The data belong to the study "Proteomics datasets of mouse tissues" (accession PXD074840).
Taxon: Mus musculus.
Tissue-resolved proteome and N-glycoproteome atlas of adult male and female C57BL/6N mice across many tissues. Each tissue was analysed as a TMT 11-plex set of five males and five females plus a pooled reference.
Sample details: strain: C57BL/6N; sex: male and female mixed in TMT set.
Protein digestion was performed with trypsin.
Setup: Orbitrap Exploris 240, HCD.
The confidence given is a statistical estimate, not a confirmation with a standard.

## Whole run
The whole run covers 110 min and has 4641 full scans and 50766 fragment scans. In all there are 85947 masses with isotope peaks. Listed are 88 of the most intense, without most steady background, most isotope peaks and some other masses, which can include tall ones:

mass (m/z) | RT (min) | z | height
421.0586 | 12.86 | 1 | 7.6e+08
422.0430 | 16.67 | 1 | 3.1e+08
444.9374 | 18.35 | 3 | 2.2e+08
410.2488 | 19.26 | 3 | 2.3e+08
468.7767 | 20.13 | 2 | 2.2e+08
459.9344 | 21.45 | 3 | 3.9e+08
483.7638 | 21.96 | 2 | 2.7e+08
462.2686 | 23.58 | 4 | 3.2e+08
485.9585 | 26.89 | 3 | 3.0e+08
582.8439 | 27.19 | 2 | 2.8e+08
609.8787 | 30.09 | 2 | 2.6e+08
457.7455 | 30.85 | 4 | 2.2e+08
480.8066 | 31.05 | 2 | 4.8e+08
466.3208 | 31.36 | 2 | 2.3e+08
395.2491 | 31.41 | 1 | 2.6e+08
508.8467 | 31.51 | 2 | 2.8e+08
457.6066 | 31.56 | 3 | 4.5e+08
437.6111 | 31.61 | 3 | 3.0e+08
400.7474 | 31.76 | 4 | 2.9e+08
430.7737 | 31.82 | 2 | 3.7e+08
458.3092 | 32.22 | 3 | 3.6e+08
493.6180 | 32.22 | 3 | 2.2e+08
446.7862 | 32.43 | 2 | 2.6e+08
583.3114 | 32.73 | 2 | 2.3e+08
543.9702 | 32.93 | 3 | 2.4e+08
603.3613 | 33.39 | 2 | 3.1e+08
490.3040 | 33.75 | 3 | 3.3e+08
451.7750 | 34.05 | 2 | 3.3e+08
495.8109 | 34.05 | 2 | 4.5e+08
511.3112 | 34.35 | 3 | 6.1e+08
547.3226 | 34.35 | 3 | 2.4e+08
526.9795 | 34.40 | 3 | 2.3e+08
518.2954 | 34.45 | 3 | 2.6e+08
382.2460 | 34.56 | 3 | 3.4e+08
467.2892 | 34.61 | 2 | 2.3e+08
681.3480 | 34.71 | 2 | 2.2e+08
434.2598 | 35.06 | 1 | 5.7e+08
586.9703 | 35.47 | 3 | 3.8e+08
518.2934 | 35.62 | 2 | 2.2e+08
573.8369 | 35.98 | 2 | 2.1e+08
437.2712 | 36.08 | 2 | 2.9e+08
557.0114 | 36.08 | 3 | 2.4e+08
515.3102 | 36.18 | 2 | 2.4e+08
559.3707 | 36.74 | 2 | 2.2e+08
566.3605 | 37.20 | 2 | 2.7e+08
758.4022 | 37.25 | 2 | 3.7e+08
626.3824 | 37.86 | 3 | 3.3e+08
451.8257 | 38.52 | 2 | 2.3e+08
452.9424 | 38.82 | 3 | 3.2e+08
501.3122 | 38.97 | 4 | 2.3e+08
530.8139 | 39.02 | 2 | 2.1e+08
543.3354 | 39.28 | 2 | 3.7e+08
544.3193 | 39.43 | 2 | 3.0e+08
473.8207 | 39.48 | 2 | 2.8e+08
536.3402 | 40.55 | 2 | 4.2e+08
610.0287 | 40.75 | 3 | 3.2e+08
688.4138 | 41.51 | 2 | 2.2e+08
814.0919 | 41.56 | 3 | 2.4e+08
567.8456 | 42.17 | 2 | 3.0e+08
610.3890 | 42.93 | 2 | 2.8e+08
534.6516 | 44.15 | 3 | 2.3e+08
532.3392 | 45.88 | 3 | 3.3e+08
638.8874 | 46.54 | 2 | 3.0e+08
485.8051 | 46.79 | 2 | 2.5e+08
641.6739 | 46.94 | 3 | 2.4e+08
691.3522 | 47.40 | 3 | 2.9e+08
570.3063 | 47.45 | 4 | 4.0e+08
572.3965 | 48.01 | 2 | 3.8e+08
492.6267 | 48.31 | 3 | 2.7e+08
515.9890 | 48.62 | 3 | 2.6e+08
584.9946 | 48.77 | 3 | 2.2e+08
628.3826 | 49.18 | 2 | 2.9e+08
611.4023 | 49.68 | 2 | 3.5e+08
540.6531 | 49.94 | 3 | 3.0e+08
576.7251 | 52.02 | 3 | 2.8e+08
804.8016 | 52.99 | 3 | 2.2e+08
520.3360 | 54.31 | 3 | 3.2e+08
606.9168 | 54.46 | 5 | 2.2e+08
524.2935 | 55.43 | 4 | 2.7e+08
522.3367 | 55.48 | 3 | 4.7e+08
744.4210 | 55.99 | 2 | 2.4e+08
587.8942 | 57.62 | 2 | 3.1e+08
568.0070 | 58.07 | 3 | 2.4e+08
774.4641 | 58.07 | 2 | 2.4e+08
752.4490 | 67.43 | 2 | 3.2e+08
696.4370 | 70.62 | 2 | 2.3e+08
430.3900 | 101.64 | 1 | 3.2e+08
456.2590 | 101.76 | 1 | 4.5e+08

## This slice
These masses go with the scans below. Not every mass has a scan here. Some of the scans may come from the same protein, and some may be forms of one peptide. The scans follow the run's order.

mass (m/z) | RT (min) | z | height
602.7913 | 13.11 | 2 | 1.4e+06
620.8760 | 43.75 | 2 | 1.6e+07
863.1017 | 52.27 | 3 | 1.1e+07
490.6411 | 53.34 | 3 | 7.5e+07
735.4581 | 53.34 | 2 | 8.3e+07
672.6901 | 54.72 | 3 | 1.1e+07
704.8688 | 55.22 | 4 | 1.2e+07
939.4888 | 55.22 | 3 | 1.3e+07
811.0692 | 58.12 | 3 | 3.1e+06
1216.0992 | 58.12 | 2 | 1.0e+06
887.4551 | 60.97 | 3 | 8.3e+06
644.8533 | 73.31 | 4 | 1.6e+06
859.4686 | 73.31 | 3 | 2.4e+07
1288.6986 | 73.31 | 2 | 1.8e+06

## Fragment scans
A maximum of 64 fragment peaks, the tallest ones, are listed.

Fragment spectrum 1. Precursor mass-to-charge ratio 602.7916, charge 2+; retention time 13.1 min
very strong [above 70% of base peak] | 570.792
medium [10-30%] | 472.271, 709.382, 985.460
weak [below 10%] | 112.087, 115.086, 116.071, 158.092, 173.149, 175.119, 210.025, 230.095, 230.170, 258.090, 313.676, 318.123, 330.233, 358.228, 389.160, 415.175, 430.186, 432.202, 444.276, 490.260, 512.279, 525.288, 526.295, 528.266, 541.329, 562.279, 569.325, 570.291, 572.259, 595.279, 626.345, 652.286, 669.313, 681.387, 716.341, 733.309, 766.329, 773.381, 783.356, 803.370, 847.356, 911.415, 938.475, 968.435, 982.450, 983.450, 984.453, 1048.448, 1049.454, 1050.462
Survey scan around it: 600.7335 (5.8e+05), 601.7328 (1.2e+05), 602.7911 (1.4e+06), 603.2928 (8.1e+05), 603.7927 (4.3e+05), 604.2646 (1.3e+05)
Assigned peaks: 175.119 (y1+ +R) | 432.202 (y3+ +PC[Carbamidomethyl]) | 733.309 (y6+ +PGM[Oxidation]) | 847.356 (y7+ +N) | 358.228 (b1+ +[TMT6plex]-Q) | 472.271 (b2+ +N) | 569.325 (b3+ +P) | 626.345 (b4+ +G) | 773.381 (b5+ +M[Oxidation]) | 158.092 (y1-NH3+) | 318.123 (y2-NH3+) | 415.175 (y3-NH3+) | 572.259 (y5-CH4SO+) | 669.313 (y6-CH4SO+) | 783.356 (y7-CH4SO+) | 709.382 (b5-CH4SO+) | 330.233 (a1+) | 444.276 (a2+) | 541.329 (a3+) | 570.792 (precursor-CH4SO++) | 112.087 (R-NH3 immonium) | 230.170 (tag ion)
Proposed peptide: [TMT6plex]-QNPGM[Oxidation]PC[Carbamidomethyl]R
Assignment confidence: high
Source protein: N-acyl-aromatic-L-amino acid amidohydrolase (carboxylate-forming) (Acy3, Q91XE4)

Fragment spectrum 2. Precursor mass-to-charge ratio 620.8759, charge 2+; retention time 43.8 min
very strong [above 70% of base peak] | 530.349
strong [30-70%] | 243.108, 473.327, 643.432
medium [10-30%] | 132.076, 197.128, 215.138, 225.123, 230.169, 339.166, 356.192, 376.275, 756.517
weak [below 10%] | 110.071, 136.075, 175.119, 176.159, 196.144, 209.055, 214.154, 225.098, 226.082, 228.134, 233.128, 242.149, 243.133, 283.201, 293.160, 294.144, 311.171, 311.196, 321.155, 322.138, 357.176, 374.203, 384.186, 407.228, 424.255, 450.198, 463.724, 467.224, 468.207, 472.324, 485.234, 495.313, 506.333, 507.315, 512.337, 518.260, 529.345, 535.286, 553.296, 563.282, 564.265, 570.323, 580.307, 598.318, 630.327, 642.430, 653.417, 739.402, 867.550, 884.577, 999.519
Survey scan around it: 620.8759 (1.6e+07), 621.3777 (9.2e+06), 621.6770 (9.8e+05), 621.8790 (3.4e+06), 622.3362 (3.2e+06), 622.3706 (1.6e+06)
Assigned peaks: 376.275 (y1+ +K[TMT6plex]) | 473.327 (y2+ +P) | 530.349 (y3+ +G) | 643.432 (y4+ +L) | 756.517 (y5+ +L) | 884.577 (y6+ +Q) | 243.133 (b2+ +EL) | 357.176 (b3+ +N) | 485.234 (b4+ +Q) | 598.318 (b5+ +L) | 512.337 (y3-H2O+) | 867.550 (y6-NH3+) | 225.123 (b2-H2O+) | 339.166 (b3-H2O+) | 467.224 (b4-H2O+) | 468.207 (b4-NH3+) | 580.307 (b5-H2O+) | 215.138 (a2+) | 570.323 (a5+) | 214.154 (int. QL-CO) | 228.134 (int. LN) | 242.149 (int. QL) | 243.108 (int. NQ) | 356.192 (int. LNQ) | 230.169 (tag ion)
Proposed peptide: ELNQLLGPK[TMT6plex]
Assignment confidence: high
Source protein: N-acyl-aromatic-L-amino acid amidohydrolase (carboxylate-forming) (Acy3, Q91XE4)

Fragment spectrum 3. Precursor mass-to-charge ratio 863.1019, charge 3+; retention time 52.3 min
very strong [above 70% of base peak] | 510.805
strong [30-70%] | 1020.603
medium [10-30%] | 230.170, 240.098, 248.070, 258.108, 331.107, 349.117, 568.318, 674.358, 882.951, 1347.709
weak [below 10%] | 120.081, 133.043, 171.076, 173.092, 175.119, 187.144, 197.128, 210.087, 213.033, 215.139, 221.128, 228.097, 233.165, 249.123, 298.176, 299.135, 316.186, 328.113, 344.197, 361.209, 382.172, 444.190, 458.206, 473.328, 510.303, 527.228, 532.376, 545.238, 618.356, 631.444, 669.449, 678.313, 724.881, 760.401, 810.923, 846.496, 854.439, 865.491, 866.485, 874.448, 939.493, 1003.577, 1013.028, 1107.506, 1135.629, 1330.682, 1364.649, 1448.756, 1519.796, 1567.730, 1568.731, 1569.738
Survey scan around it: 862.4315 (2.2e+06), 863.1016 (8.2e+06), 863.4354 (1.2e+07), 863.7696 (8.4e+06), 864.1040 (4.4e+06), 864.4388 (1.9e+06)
Assigned peaks: 175.119 (y1+ +R) | 532.376 (y2+ +K[TMT6plex]) | 631.444 (y3+ +V) | 1020.603 (y6+ +PYE) | 510.805 (y6++) | 1135.629 (y7+ +D) | 568.318 (y7++) | 1347.709 (y9+ +PD) | 674.358 (y9++) | 1448.756 (y10+ +T) | 724.881 (y10++) | 1519.796 (y11+ +A) | 760.401 (y11++) | 810.923 (y12++ +T) | 854.439 (y13++ +S) | 882.951 (y14++ +G) | 939.493 (y15++ +L) | 1013.028 (y16++ +F) | 248.070 (b2+ +SC[Carbamidomethyl]) | 349.117 (b3+ +T) | 1003.577 (y6-NH3+) | 1330.682 (y9-NH3+) | 331.107 (b3-H2O+) | 444.190 (b4-H2O+) | 545.238 (b5-H2O+) | 173.092 (int. TA) | 187.144 (int. TL-CO) | 197.128 (int. TL-H2O) | 215.139 (int. TL) | 221.128 (int. TF-CO) | 249.123 (int. TF) | 298.176 (int. TLT-H2O) | 316.186 (int. TLT) | 328.113 (int. PDD) | 846.496 (int. PYEVK[TMT6plex]) | 120.081 (F immonium) | 133.043 (C(cam) immonium) | 230.170 (tag ion)
Proposed peptide: SC[Carbamidomethyl]TLTFLGSTATPDDPYEVK[TMT6plex]R
Assignment confidence: high
Source protein: N-acyl-aromatic-L-amino acid amidohydrolase (carboxylate-forming) (Acy3, Q91XE4)

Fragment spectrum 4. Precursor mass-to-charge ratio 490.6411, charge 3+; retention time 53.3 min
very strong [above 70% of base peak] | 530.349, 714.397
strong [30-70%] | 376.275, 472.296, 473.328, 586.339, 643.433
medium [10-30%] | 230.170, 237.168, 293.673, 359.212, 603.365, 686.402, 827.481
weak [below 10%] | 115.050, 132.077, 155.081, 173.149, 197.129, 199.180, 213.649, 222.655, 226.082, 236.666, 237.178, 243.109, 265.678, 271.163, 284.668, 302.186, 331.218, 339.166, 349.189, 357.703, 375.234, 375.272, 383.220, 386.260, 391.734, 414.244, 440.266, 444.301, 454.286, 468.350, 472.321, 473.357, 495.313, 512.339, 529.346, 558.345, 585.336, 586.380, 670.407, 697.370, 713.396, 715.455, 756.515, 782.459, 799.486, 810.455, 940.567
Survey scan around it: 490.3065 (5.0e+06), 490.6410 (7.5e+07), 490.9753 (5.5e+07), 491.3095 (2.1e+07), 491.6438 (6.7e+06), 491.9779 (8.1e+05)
Compared with scan 2, the neutral mass is about 229.16 Da heavier. The peaks in common include scan 2's y1+, y2+, y3+, y4+ and y5+. Moved by the same mass: that scan's b2+ to 472.296, b3+ to 586.339, b4+ to 714.397, b5+ to 827.481.
Assigned peaks: 376.275 (y1+ +K[TMT6plex]) | 473.328 (y2+ +P) | 237.168 (y2++) | 530.349 (y3+ +G) | 265.678 (y3++) | 643.433 (y4+ +L) | 756.515 (y5+ +L) | 359.212 (b1+ +[TMT6plex]-E) | 472.296 (b2+ +L) | 586.339 (b3+ +N) | 714.397 (b4+ +Q) | 827.481 (b5+ +L) | 940.567 (b6+ +L) | 512.339 (y3-H2O+) | 454.286 (b2-H2O+) | 697.370 (b4-NH3+) | 810.455 (b5-NH3+) | 331.218 (a1+) | 444.301 (a2+) | 558.345 (a3+) | 686.402 (a4+) | 799.486 (a5+) | 155.081 (int. GP) | 243.109 (int. NQ) | 230.170 (tag ion)
Proposed peptide: [TMT6plex]-ELNQLLGPK[TMT6plex]
Assignment confidence: high
Source protein: N-acyl-aromatic-L-amino acid amidohydrolase (carboxylate-forming) (Acy3, Q91XE4)

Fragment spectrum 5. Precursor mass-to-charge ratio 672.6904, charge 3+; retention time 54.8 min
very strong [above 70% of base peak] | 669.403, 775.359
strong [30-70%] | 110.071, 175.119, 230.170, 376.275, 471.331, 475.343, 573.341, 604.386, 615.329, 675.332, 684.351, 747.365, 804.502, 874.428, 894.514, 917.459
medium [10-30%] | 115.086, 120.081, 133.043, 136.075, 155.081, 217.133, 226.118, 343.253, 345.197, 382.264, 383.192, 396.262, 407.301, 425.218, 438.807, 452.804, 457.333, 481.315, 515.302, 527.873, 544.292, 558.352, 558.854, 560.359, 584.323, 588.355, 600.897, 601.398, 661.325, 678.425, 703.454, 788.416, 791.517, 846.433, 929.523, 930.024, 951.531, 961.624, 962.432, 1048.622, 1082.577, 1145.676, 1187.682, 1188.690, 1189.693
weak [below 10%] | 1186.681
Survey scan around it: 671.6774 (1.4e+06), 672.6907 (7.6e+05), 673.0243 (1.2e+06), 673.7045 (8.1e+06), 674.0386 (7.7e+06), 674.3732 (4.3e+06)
Assigned peaks: nothing assigned
Proposed peptide: unassigned

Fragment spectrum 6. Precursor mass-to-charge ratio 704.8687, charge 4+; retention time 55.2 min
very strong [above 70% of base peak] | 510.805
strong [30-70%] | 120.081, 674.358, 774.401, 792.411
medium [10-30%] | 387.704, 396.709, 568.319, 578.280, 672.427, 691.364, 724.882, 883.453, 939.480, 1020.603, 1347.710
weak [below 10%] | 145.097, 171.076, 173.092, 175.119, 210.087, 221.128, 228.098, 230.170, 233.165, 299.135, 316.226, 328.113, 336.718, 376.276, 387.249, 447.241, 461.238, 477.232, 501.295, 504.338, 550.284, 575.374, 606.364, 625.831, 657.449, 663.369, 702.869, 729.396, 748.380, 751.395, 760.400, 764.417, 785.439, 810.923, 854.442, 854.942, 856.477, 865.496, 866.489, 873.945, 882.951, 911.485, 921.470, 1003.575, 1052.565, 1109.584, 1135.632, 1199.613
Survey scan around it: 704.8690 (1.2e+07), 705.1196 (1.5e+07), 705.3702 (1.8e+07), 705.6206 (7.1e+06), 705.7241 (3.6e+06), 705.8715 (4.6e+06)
Compared with scan 3, the neutral mass is about 229.16 Da heavier. Shared peaks include that scan's y7++, y9+, y9++, y10++, y11++, y12++, y13++ and y14++. Shifted by that mass: that scan's b2+ to 477.232, b3+ to 578.280.
Assigned peaks: 175.119 (y1+ +R) | 316.226 (y3++ +VK[TMT6plex]) | 1020.603 (y6+ +PYE) | 510.805 (y6++) | 1135.632 (y7+ +D) | 568.319 (y7++) | 625.831 (y8++ +D) | 1347.710 (y9+ +P) | 674.358 (y9++) | 724.882 (y10++ +T) | 760.400 (y11++ +A) | 810.923 (y12++ +T) | 854.442 (y13++ +S) | 882.951 (y14++ +G) | 477.232 (b2+ +[TMT6plex]-SC[Carbamidomethyl]) | 578.280 (b3+ +T) | 691.364 (b4+ +L) | 792.411 (b5+ +T) | 939.480 (b6+ +F) | 1052.565 (b7+ +L) | 1109.584 (b8+ +G) | 1003.575 (y6-NH3+) | 751.395 (y11-H2O++) | 873.945 (y14-H2O++) | 774.401 (b5-H2O+) | 921.470 (b6-H2O+) | 550.284 (a3+) | 663.369 (a4+) | 764.417 (a5+) | 911.485 (a6+) | 145.097 (int. TA-CO) | 173.092 (int. TA) | 328.113 (int. PDD) | 120.081 (F immonium) | 230.170 (tag ion) | 854.942 (y13++ M+1) | 883.453 (y14++ M+1)
Proposed peptide: [TMT6plex]-SC[Carbamidomethyl]TLTFLGSTATPDDPYEVK[TMT6plex]R
Assignment confidence: high
Source protein: N-acyl-aromatic-L-amino acid amidohydrolase (carboxylate-forming) (Acy3, Q91XE4)

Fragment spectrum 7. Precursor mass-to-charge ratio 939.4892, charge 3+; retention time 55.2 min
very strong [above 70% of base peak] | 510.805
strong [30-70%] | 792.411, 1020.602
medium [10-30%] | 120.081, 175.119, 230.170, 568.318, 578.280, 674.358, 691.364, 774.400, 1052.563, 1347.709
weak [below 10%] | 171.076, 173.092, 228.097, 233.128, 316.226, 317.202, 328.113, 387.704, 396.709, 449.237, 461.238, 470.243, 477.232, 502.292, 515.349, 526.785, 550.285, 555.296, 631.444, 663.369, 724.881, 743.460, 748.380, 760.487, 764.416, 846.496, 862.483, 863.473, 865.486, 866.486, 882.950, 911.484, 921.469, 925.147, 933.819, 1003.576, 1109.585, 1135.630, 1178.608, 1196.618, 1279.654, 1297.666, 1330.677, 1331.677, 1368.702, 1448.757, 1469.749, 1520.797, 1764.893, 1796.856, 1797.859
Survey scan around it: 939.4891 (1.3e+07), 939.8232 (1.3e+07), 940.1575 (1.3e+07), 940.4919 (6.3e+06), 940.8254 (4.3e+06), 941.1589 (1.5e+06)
The same neutral mass as scan 6, in a different charge state and at about the same time. Recurring here: scan 6's y6+, y6++, y7+, y7++, y9+, y9++, y10++ and y14++.
Assigned peaks: 175.119 (y1+ +R) | 631.444 (y3+ +VK[TMT6plex]) | 316.226 (y3++) | 760.487 (y4+ +E) | 1020.602 (y6+ +PY) | 510.805 (y6++) | 1135.630 (y7+ +D) | 568.318 (y7++) | 1347.709 (y9+ +PD) | 674.358 (y9++) | 1448.757 (y10+ +T) | 724.881 (y10++) | 1764.893 (y14+) | 882.950 (y14++) | 317.202 (b1+ +[TMT6plex]-S) | 477.232 (b2+ +C[Carbamidomethyl]) | 578.280 (b3+ +T) | 691.364 (b4+ +L) | 792.411 (b5+ +T) | 1052.563 (b7+ +FL) | 1109.585 (b8+ +G) | 1196.618 (b9+ +S) | 1297.666 (b10+ +T) | 1368.702 (b11+ +A) | 1469.749 (b12+ +T) | 1796.856 (b15+ +PDD) | 515.349 (y2-NH3+) | 743.460 (y4-NH3+) | 1003.576 (y6-NH3+) | 502.292 (y6-NH3++) | 1330.677 (y9-NH3+) | 774.400 (b5-H2O+) | 921.469 (b6-H2O+) | 1178.608 (b9-H2O+) | 1279.654 (b10-H2O+) | 449.237 (a2+) | 550.285 (a3+) | 663.369 (a4+) | 764.416 (a5+) | 933.819 (precursor-NH3+++) | 173.092 (int. TA) | 328.113 (int. PDD) | 846.496 (int. PYEVK[TMT6plex]) | 120.081 (F immonium) | 230.170 (tag ion) | 1331.677 (y9-NH3+ M+1) | 1797.859 (b15+ M+1)
Proposed peptide: [TMT6plex]-SC[Carbamidomethyl]TLTFLGSTATPDDPYEVK[TMT6plex]R
Assignment confidence: high
Source protein: N-acyl-aromatic-L-amino acid amidohydrolase (carboxylate-forming) (Acy3, Q91XE4)

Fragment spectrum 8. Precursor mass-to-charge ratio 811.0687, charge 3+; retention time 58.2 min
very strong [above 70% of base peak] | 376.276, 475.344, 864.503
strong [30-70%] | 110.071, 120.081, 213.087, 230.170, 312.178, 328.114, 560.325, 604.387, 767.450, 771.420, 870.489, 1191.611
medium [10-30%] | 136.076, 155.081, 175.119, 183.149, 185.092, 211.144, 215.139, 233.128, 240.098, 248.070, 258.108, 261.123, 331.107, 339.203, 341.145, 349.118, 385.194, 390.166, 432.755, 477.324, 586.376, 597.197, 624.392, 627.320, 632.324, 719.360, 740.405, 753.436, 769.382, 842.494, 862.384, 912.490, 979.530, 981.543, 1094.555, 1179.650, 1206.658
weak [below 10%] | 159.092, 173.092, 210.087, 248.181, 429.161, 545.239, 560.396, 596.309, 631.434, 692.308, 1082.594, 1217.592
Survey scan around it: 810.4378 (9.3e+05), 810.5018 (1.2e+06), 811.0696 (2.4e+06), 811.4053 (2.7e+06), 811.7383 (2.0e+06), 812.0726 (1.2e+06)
Against scan 3, the neutral mass is about 156.10 Da lighter. The peaks in common include that scan's b2+ and b3+. Moved by the same mass, divided by the ion's charge: scan 3's y2+ to 376.276 (y1+ here), y3+ to 475.344 (y2+ here), y6+ to 864.503 (y5+ here), y6++ to 432.755 (y5++ here), y7+ to 979.530 (y6+ here).
Assigned peaks: 376.276 (y1+ +K[TMT6plex]) | 475.344 (y2+ +V) | 604.387 (y3+ +E) | 767.450 (y4+ +Y) | 864.503 (y5+ +P) | 432.755 (y5++) | 979.530 (y6+ +D) | 1094.555 (y7+ +D) | 1191.611 (y8+ +P) | 596.309 (y8++) | 248.070 (b2+ +SC[Carbamidomethyl]) | 349.118 (b3+ +T) | 586.376 (y3-H2O+) | 331.107 (b3-H2O+) | 545.239 (b5-H2O+) | 692.308 (b6-H2O+) | 155.081 (int. TA-H2O) | 173.092 (int. TA) | 185.092 (int. PD-CO) | 213.087 (int. PD) | 215.139 (int. TL) | 233.128 (int. PY-CO) | 261.123 (int. PY) | 328.114 (int. PDD) | 390.166 (int. PYE) | 429.161 (int. TPDD) | 120.081 (F immonium) | 136.076 (Y immonium) | 230.170 (tag ion)
Proposed peptide: SC[Carbamidomethyl]TLTFLGSTATPDDPYEVK[TMT6plex]
Assignment confidence: high
Source protein: N-acyl-aromatic-L-amino acid amidohydrolase (carboxylate-forming) (Acy3, Q91XE4)

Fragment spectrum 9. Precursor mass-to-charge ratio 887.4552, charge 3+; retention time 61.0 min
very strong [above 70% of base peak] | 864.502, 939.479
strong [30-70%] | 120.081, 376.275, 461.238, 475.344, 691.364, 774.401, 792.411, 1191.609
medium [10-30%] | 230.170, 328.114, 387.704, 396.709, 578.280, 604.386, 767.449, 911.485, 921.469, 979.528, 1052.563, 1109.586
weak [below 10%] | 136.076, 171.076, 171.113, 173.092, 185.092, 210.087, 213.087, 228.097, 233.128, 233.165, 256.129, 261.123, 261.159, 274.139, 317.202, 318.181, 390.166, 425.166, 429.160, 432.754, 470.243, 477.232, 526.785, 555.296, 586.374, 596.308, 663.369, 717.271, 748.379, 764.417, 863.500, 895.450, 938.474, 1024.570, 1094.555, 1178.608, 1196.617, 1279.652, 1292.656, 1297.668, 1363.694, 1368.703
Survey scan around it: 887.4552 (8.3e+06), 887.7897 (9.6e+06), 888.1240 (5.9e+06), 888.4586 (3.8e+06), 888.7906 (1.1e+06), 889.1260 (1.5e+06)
Against scan 8, the neutral mass is about 229.16 Da heavier. Shared peaks include scan 8's y3+, y4+, y5+, y5++, y6+, y7+, y8+ and y8++. Moved by the same mass: that scan's b2+ to 477.232, b3+ to 578.280.
Assigned peaks: 376.275 (y1+ +K[TMT6plex]) | 475.344 (y2+ +V) | 604.386 (y3+ +E) | 767.449 (y4+ +Y) | 864.502 (y5+ +P) | 432.754 (y5++) | 979.528 (y6+ +D) | 1094.555 (y7+ +D) | 1191.609 (y8+ +P) | 596.308 (y8++) | 1292.656 (y9+ +T) | 1363.694 (y10+ +A) | 317.202 (b1+ +[TMT6plex]-S) | 477.232 (b2+ +C[Carbamidomethyl]) | 578.280 (b3+ +T) | 691.364 (b4+ +L) | 792.411 (b5+ +T) | 939.479 (b6+ +F) | 1052.563 (b7+ +L) | 1109.586 (b8+ +G) | 1196.617 (b9+ +S) | 1297.668 (b10+ +T) | 1368.703 (b11+ +A) | 586.374 (y3-H2O+) | 774.401 (b5-H2O+) | 921.469 (b6-H2O+) | 1178.608 (b9-H2O+) | 1279.652 (b10-H2O+) | 663.369 (a4+) | 764.417 (a5+) | 911.485 (a6+) | 1024.570 (a7+) | 171.113 (int. LG) | 173.092 (int. TA) | 185.092 (int. PD-CO) | 213.087 (int. PD) | 233.128 (int. PY-CO) | 233.165 (int. FL-CO) | 256.129 (int. TAT-H2O) | 261.123 (int. PY) | 261.159 (int. FL) | 274.139 (int. TAT) | 318.181 (int. FLG) | 328.114 (int. PDD) | 390.166 (int. PYE) | 425.166 (int. PDDP) | 429.160 (int. TPDD) | 717.271 (int. PDDPYE) | 120.081 (F immonium) | 136.076 (Y immonium) | 230.170 (tag ion)
Proposed peptide: [TMT6plex]-SC[Carbamidomethyl]TLTFLGSTATPDDPYEVK[TMT6plex]
Assignment confidence: high
Source protein: N-acyl-aromatic-L-amino acid amidohydrolase (carboxylate-forming) (Acy3, Q91XE4)

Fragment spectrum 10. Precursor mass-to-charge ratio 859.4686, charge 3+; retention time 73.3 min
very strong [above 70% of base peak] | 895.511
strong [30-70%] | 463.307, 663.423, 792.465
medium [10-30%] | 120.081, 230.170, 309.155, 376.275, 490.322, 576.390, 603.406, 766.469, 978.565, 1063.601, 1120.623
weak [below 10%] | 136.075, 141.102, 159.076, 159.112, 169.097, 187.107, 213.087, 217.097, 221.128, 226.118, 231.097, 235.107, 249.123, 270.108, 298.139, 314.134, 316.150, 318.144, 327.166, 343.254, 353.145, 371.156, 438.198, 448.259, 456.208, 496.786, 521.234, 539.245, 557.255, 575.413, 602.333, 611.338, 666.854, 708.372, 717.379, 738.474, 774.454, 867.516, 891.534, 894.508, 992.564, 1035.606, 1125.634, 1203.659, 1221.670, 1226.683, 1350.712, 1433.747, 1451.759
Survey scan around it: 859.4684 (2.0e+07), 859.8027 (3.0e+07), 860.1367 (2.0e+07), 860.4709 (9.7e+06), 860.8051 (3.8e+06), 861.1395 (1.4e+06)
Assigned peaks: 376.275 (y1+ +K[TMT6plex]) | 463.307 (y2+ +S) | 576.390 (y3+ +I) | 663.423 (y4+ +S) | 792.465 (y5+ +E) | 891.534 (y6+ +V) | 978.565 (y7+ +S) | 1125.634 (y8+ +F) | 1226.683 (y9+ +T) | 343.254 (b1+ +[TMT6plex]-L) | 490.322 (b2+ +F) | 603.406 (b3+ +L) | 766.469 (b4+ +Y) | 895.511 (b5+ +E) | 992.564 (b6+ +P) | 1063.601 (b7+ +A) | 1120.623 (b8+ +G) | 1221.670 (b9+ +T) | 1350.712 (b10+ +E) | 1451.759 (b11+ +T) | 774.454 (y5-H2O+) | 1203.659 (b9-H2O+) | 1433.747 (b11-H2O+) | 575.413 (a3+) | 738.474 (a4+) | 867.516 (a5+) | 1035.606 (a7+) | 141.102 (int. PA-CO) | 159.076 (int. GT) | 159.112 (int. SV-CO) | 169.097 (int. PA) | 187.107 (int. SV) | 213.087 (int. TE-H2O) | 217.097 (int. FS-H2O) | 221.128 (int. TF-CO) | 226.118 (int. PAG) | 231.097 (int. TE) | 235.107 (int. FS) | 249.123 (int. TF) | 298.139 (int. EPA) | 316.150 (int. SVE) | 327.166 (int. PAGT) | 456.208 (int. PAGTE) | 557.255 (int. PAGTET) | 120.081 (F immonium) | 136.075 (Y immonium) | 230.170 (tag ion)
Proposed peptide: [TMT6plex]-LFLYEPAGTETFSVESISK[TMT6plex]
Assignment confidence: high
Source protein: N-acyl-aromatic-L-amino acid amidohydrolase (carboxylate-forming) (Acy3, Q91XE4)

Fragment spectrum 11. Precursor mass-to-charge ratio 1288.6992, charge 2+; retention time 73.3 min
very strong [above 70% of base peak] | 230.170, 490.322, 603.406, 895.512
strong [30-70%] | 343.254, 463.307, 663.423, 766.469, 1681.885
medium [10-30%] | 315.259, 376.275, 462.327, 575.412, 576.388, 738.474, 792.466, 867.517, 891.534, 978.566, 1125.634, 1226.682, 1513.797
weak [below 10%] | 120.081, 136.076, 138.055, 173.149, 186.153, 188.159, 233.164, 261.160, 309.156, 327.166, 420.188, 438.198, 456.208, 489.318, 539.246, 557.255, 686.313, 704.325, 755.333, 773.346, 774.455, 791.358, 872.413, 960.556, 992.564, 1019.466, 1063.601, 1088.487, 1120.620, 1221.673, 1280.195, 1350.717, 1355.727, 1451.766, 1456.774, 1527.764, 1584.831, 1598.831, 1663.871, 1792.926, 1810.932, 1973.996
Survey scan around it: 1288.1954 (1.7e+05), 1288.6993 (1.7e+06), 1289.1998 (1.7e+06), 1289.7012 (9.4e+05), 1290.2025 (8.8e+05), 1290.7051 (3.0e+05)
The same neutral mass as scan 10, in a different charge state and at about the same time. Shared peaks include scan 10's y2+, y3+, y4+, y5+, y6+, y7+, y8+ and y9+.
Assigned peaks: 376.275 (y1+ +K[TMT6plex]) | 463.307 (y2+ +S) | 576.388 (y3+ +I) | 663.423 (y4+ +S) | 792.466 (y5+ +E) | 891.534 (y6+ +V) | 978.566 (y7+ +S) | 1125.634 (y8+ +F) | 1226.682 (y9+ +T) | 1355.727 (y10+ +E) | 1456.774 (y11+ +T) | 1513.797 (y12+ +G) | 1584.831 (y13+ +A) | 1681.885 (y14+ +P) | 1810.932 (y15+ +E) | 1973.996 (y16+ +Y) | 343.254 (b1+ +[TMT6plex]-L) | 490.322 (b2+ +F) | 603.406 (b3+ +L) | 766.469 (b4+ +Y) | 895.512 (b5+ +E) | 992.564 (b6+ +P) | 1063.601 (b7+ +A) | 1120.620 (b8+ +G) | 1221.673 (b9+ +T) | 1350.717 (b10+ +E) | 1451.766 (b11+ +T) | 1598.831 (b12+ +F) | 774.455 (y5-H2O+) | 960.556 (y7-H2O+) | 1663.871 (y14-H2O+) | 1792.926 (y15-H2O+) | 315.259 (a1+) | 462.327 (a2+) | 575.412 (a3+) | 738.474 (a4+) | 867.517 (a5+) | 1280.195 (precursor-NH3++) | 233.164 (int. FL-CO) | 261.160 (int. FL) | 327.166 (int. PAGT) | 456.208 (int. PAGTE) | 557.255 (int. PAGTET) | 120.081 (F immonium) | 136.076 (Y immonium) | 230.170 (tag ion)
Proposed peptide: [TMT6plex]-LFLYEPAGTETFSVESISK[TMT6plex]
Assignment confidence: high
Source protein: N-acyl-aromatic-L-amino acid amidohydrolase (carboxylate-forming) (Acy3, Q91XE4)

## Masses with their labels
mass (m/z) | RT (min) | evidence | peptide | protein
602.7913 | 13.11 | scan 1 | [TMT6plex]-QNPGM[Oxidation]PC[Carbamidomethyl]R | Acy3
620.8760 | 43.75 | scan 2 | ELNQLLGPK[TMT6plex] | Acy3
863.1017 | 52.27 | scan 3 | SC[Carbamidomethyl]TLTFLGSTATPDDPYEVK[TMT6plex]R | Acy3
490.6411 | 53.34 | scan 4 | [TMT6plex]-ELNQLLGPK[TMT6plex] | Acy3
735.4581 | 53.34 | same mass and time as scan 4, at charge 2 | [TMT6plex]-ELNQLLGPK[TMT6plex] | Acy3
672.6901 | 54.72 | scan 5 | unknown | -
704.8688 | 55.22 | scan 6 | [TMT6plex]-SC[Carbamidomethyl]TLTFLGSTATPDDPYEVK[TMT6plex]R | Acy3
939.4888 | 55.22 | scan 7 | [TMT6plex]-SC[Carbamidomethyl]TLTFLGSTATPDDPYEVK[TMT6plex]R | Acy3
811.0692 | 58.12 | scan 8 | SC[Carbamidomethyl]TLTFLGSTATPDDPYEVK[TMT6plex] | Acy3
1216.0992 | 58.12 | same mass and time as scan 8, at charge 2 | SC[Carbamidomethyl]TLTFLGSTATPDDPYEVK[TMT6plex] | Acy3
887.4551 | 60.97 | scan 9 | [TMT6plex]-SC[Carbamidomethyl]TLTFLGSTATPDDPYEVK[TMT6plex] | Acy3
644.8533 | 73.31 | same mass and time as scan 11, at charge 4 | [TMT6plex]-LFLYEPAGTETFSVESISK[TMT6plex] | Acy3
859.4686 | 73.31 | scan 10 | [TMT6plex]-LFLYEPAGTETFSVESISK[TMT6plex] | Acy3
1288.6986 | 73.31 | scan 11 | [TMT6plex]-LFLYEPAGTETFSVESISK[TMT6plex] | Acy3

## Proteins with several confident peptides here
- Scans 1, 2, 3, 4, 6, 7, 8, 9, 10 and 11: 5 peptides of N-acyl-aromatic-L-amino acid amidohydrolase (carboxylate-forming) (Acy3, Q91XE4). These scans cover residues 72-92, 95-103 and 145-171 of its 318 residues.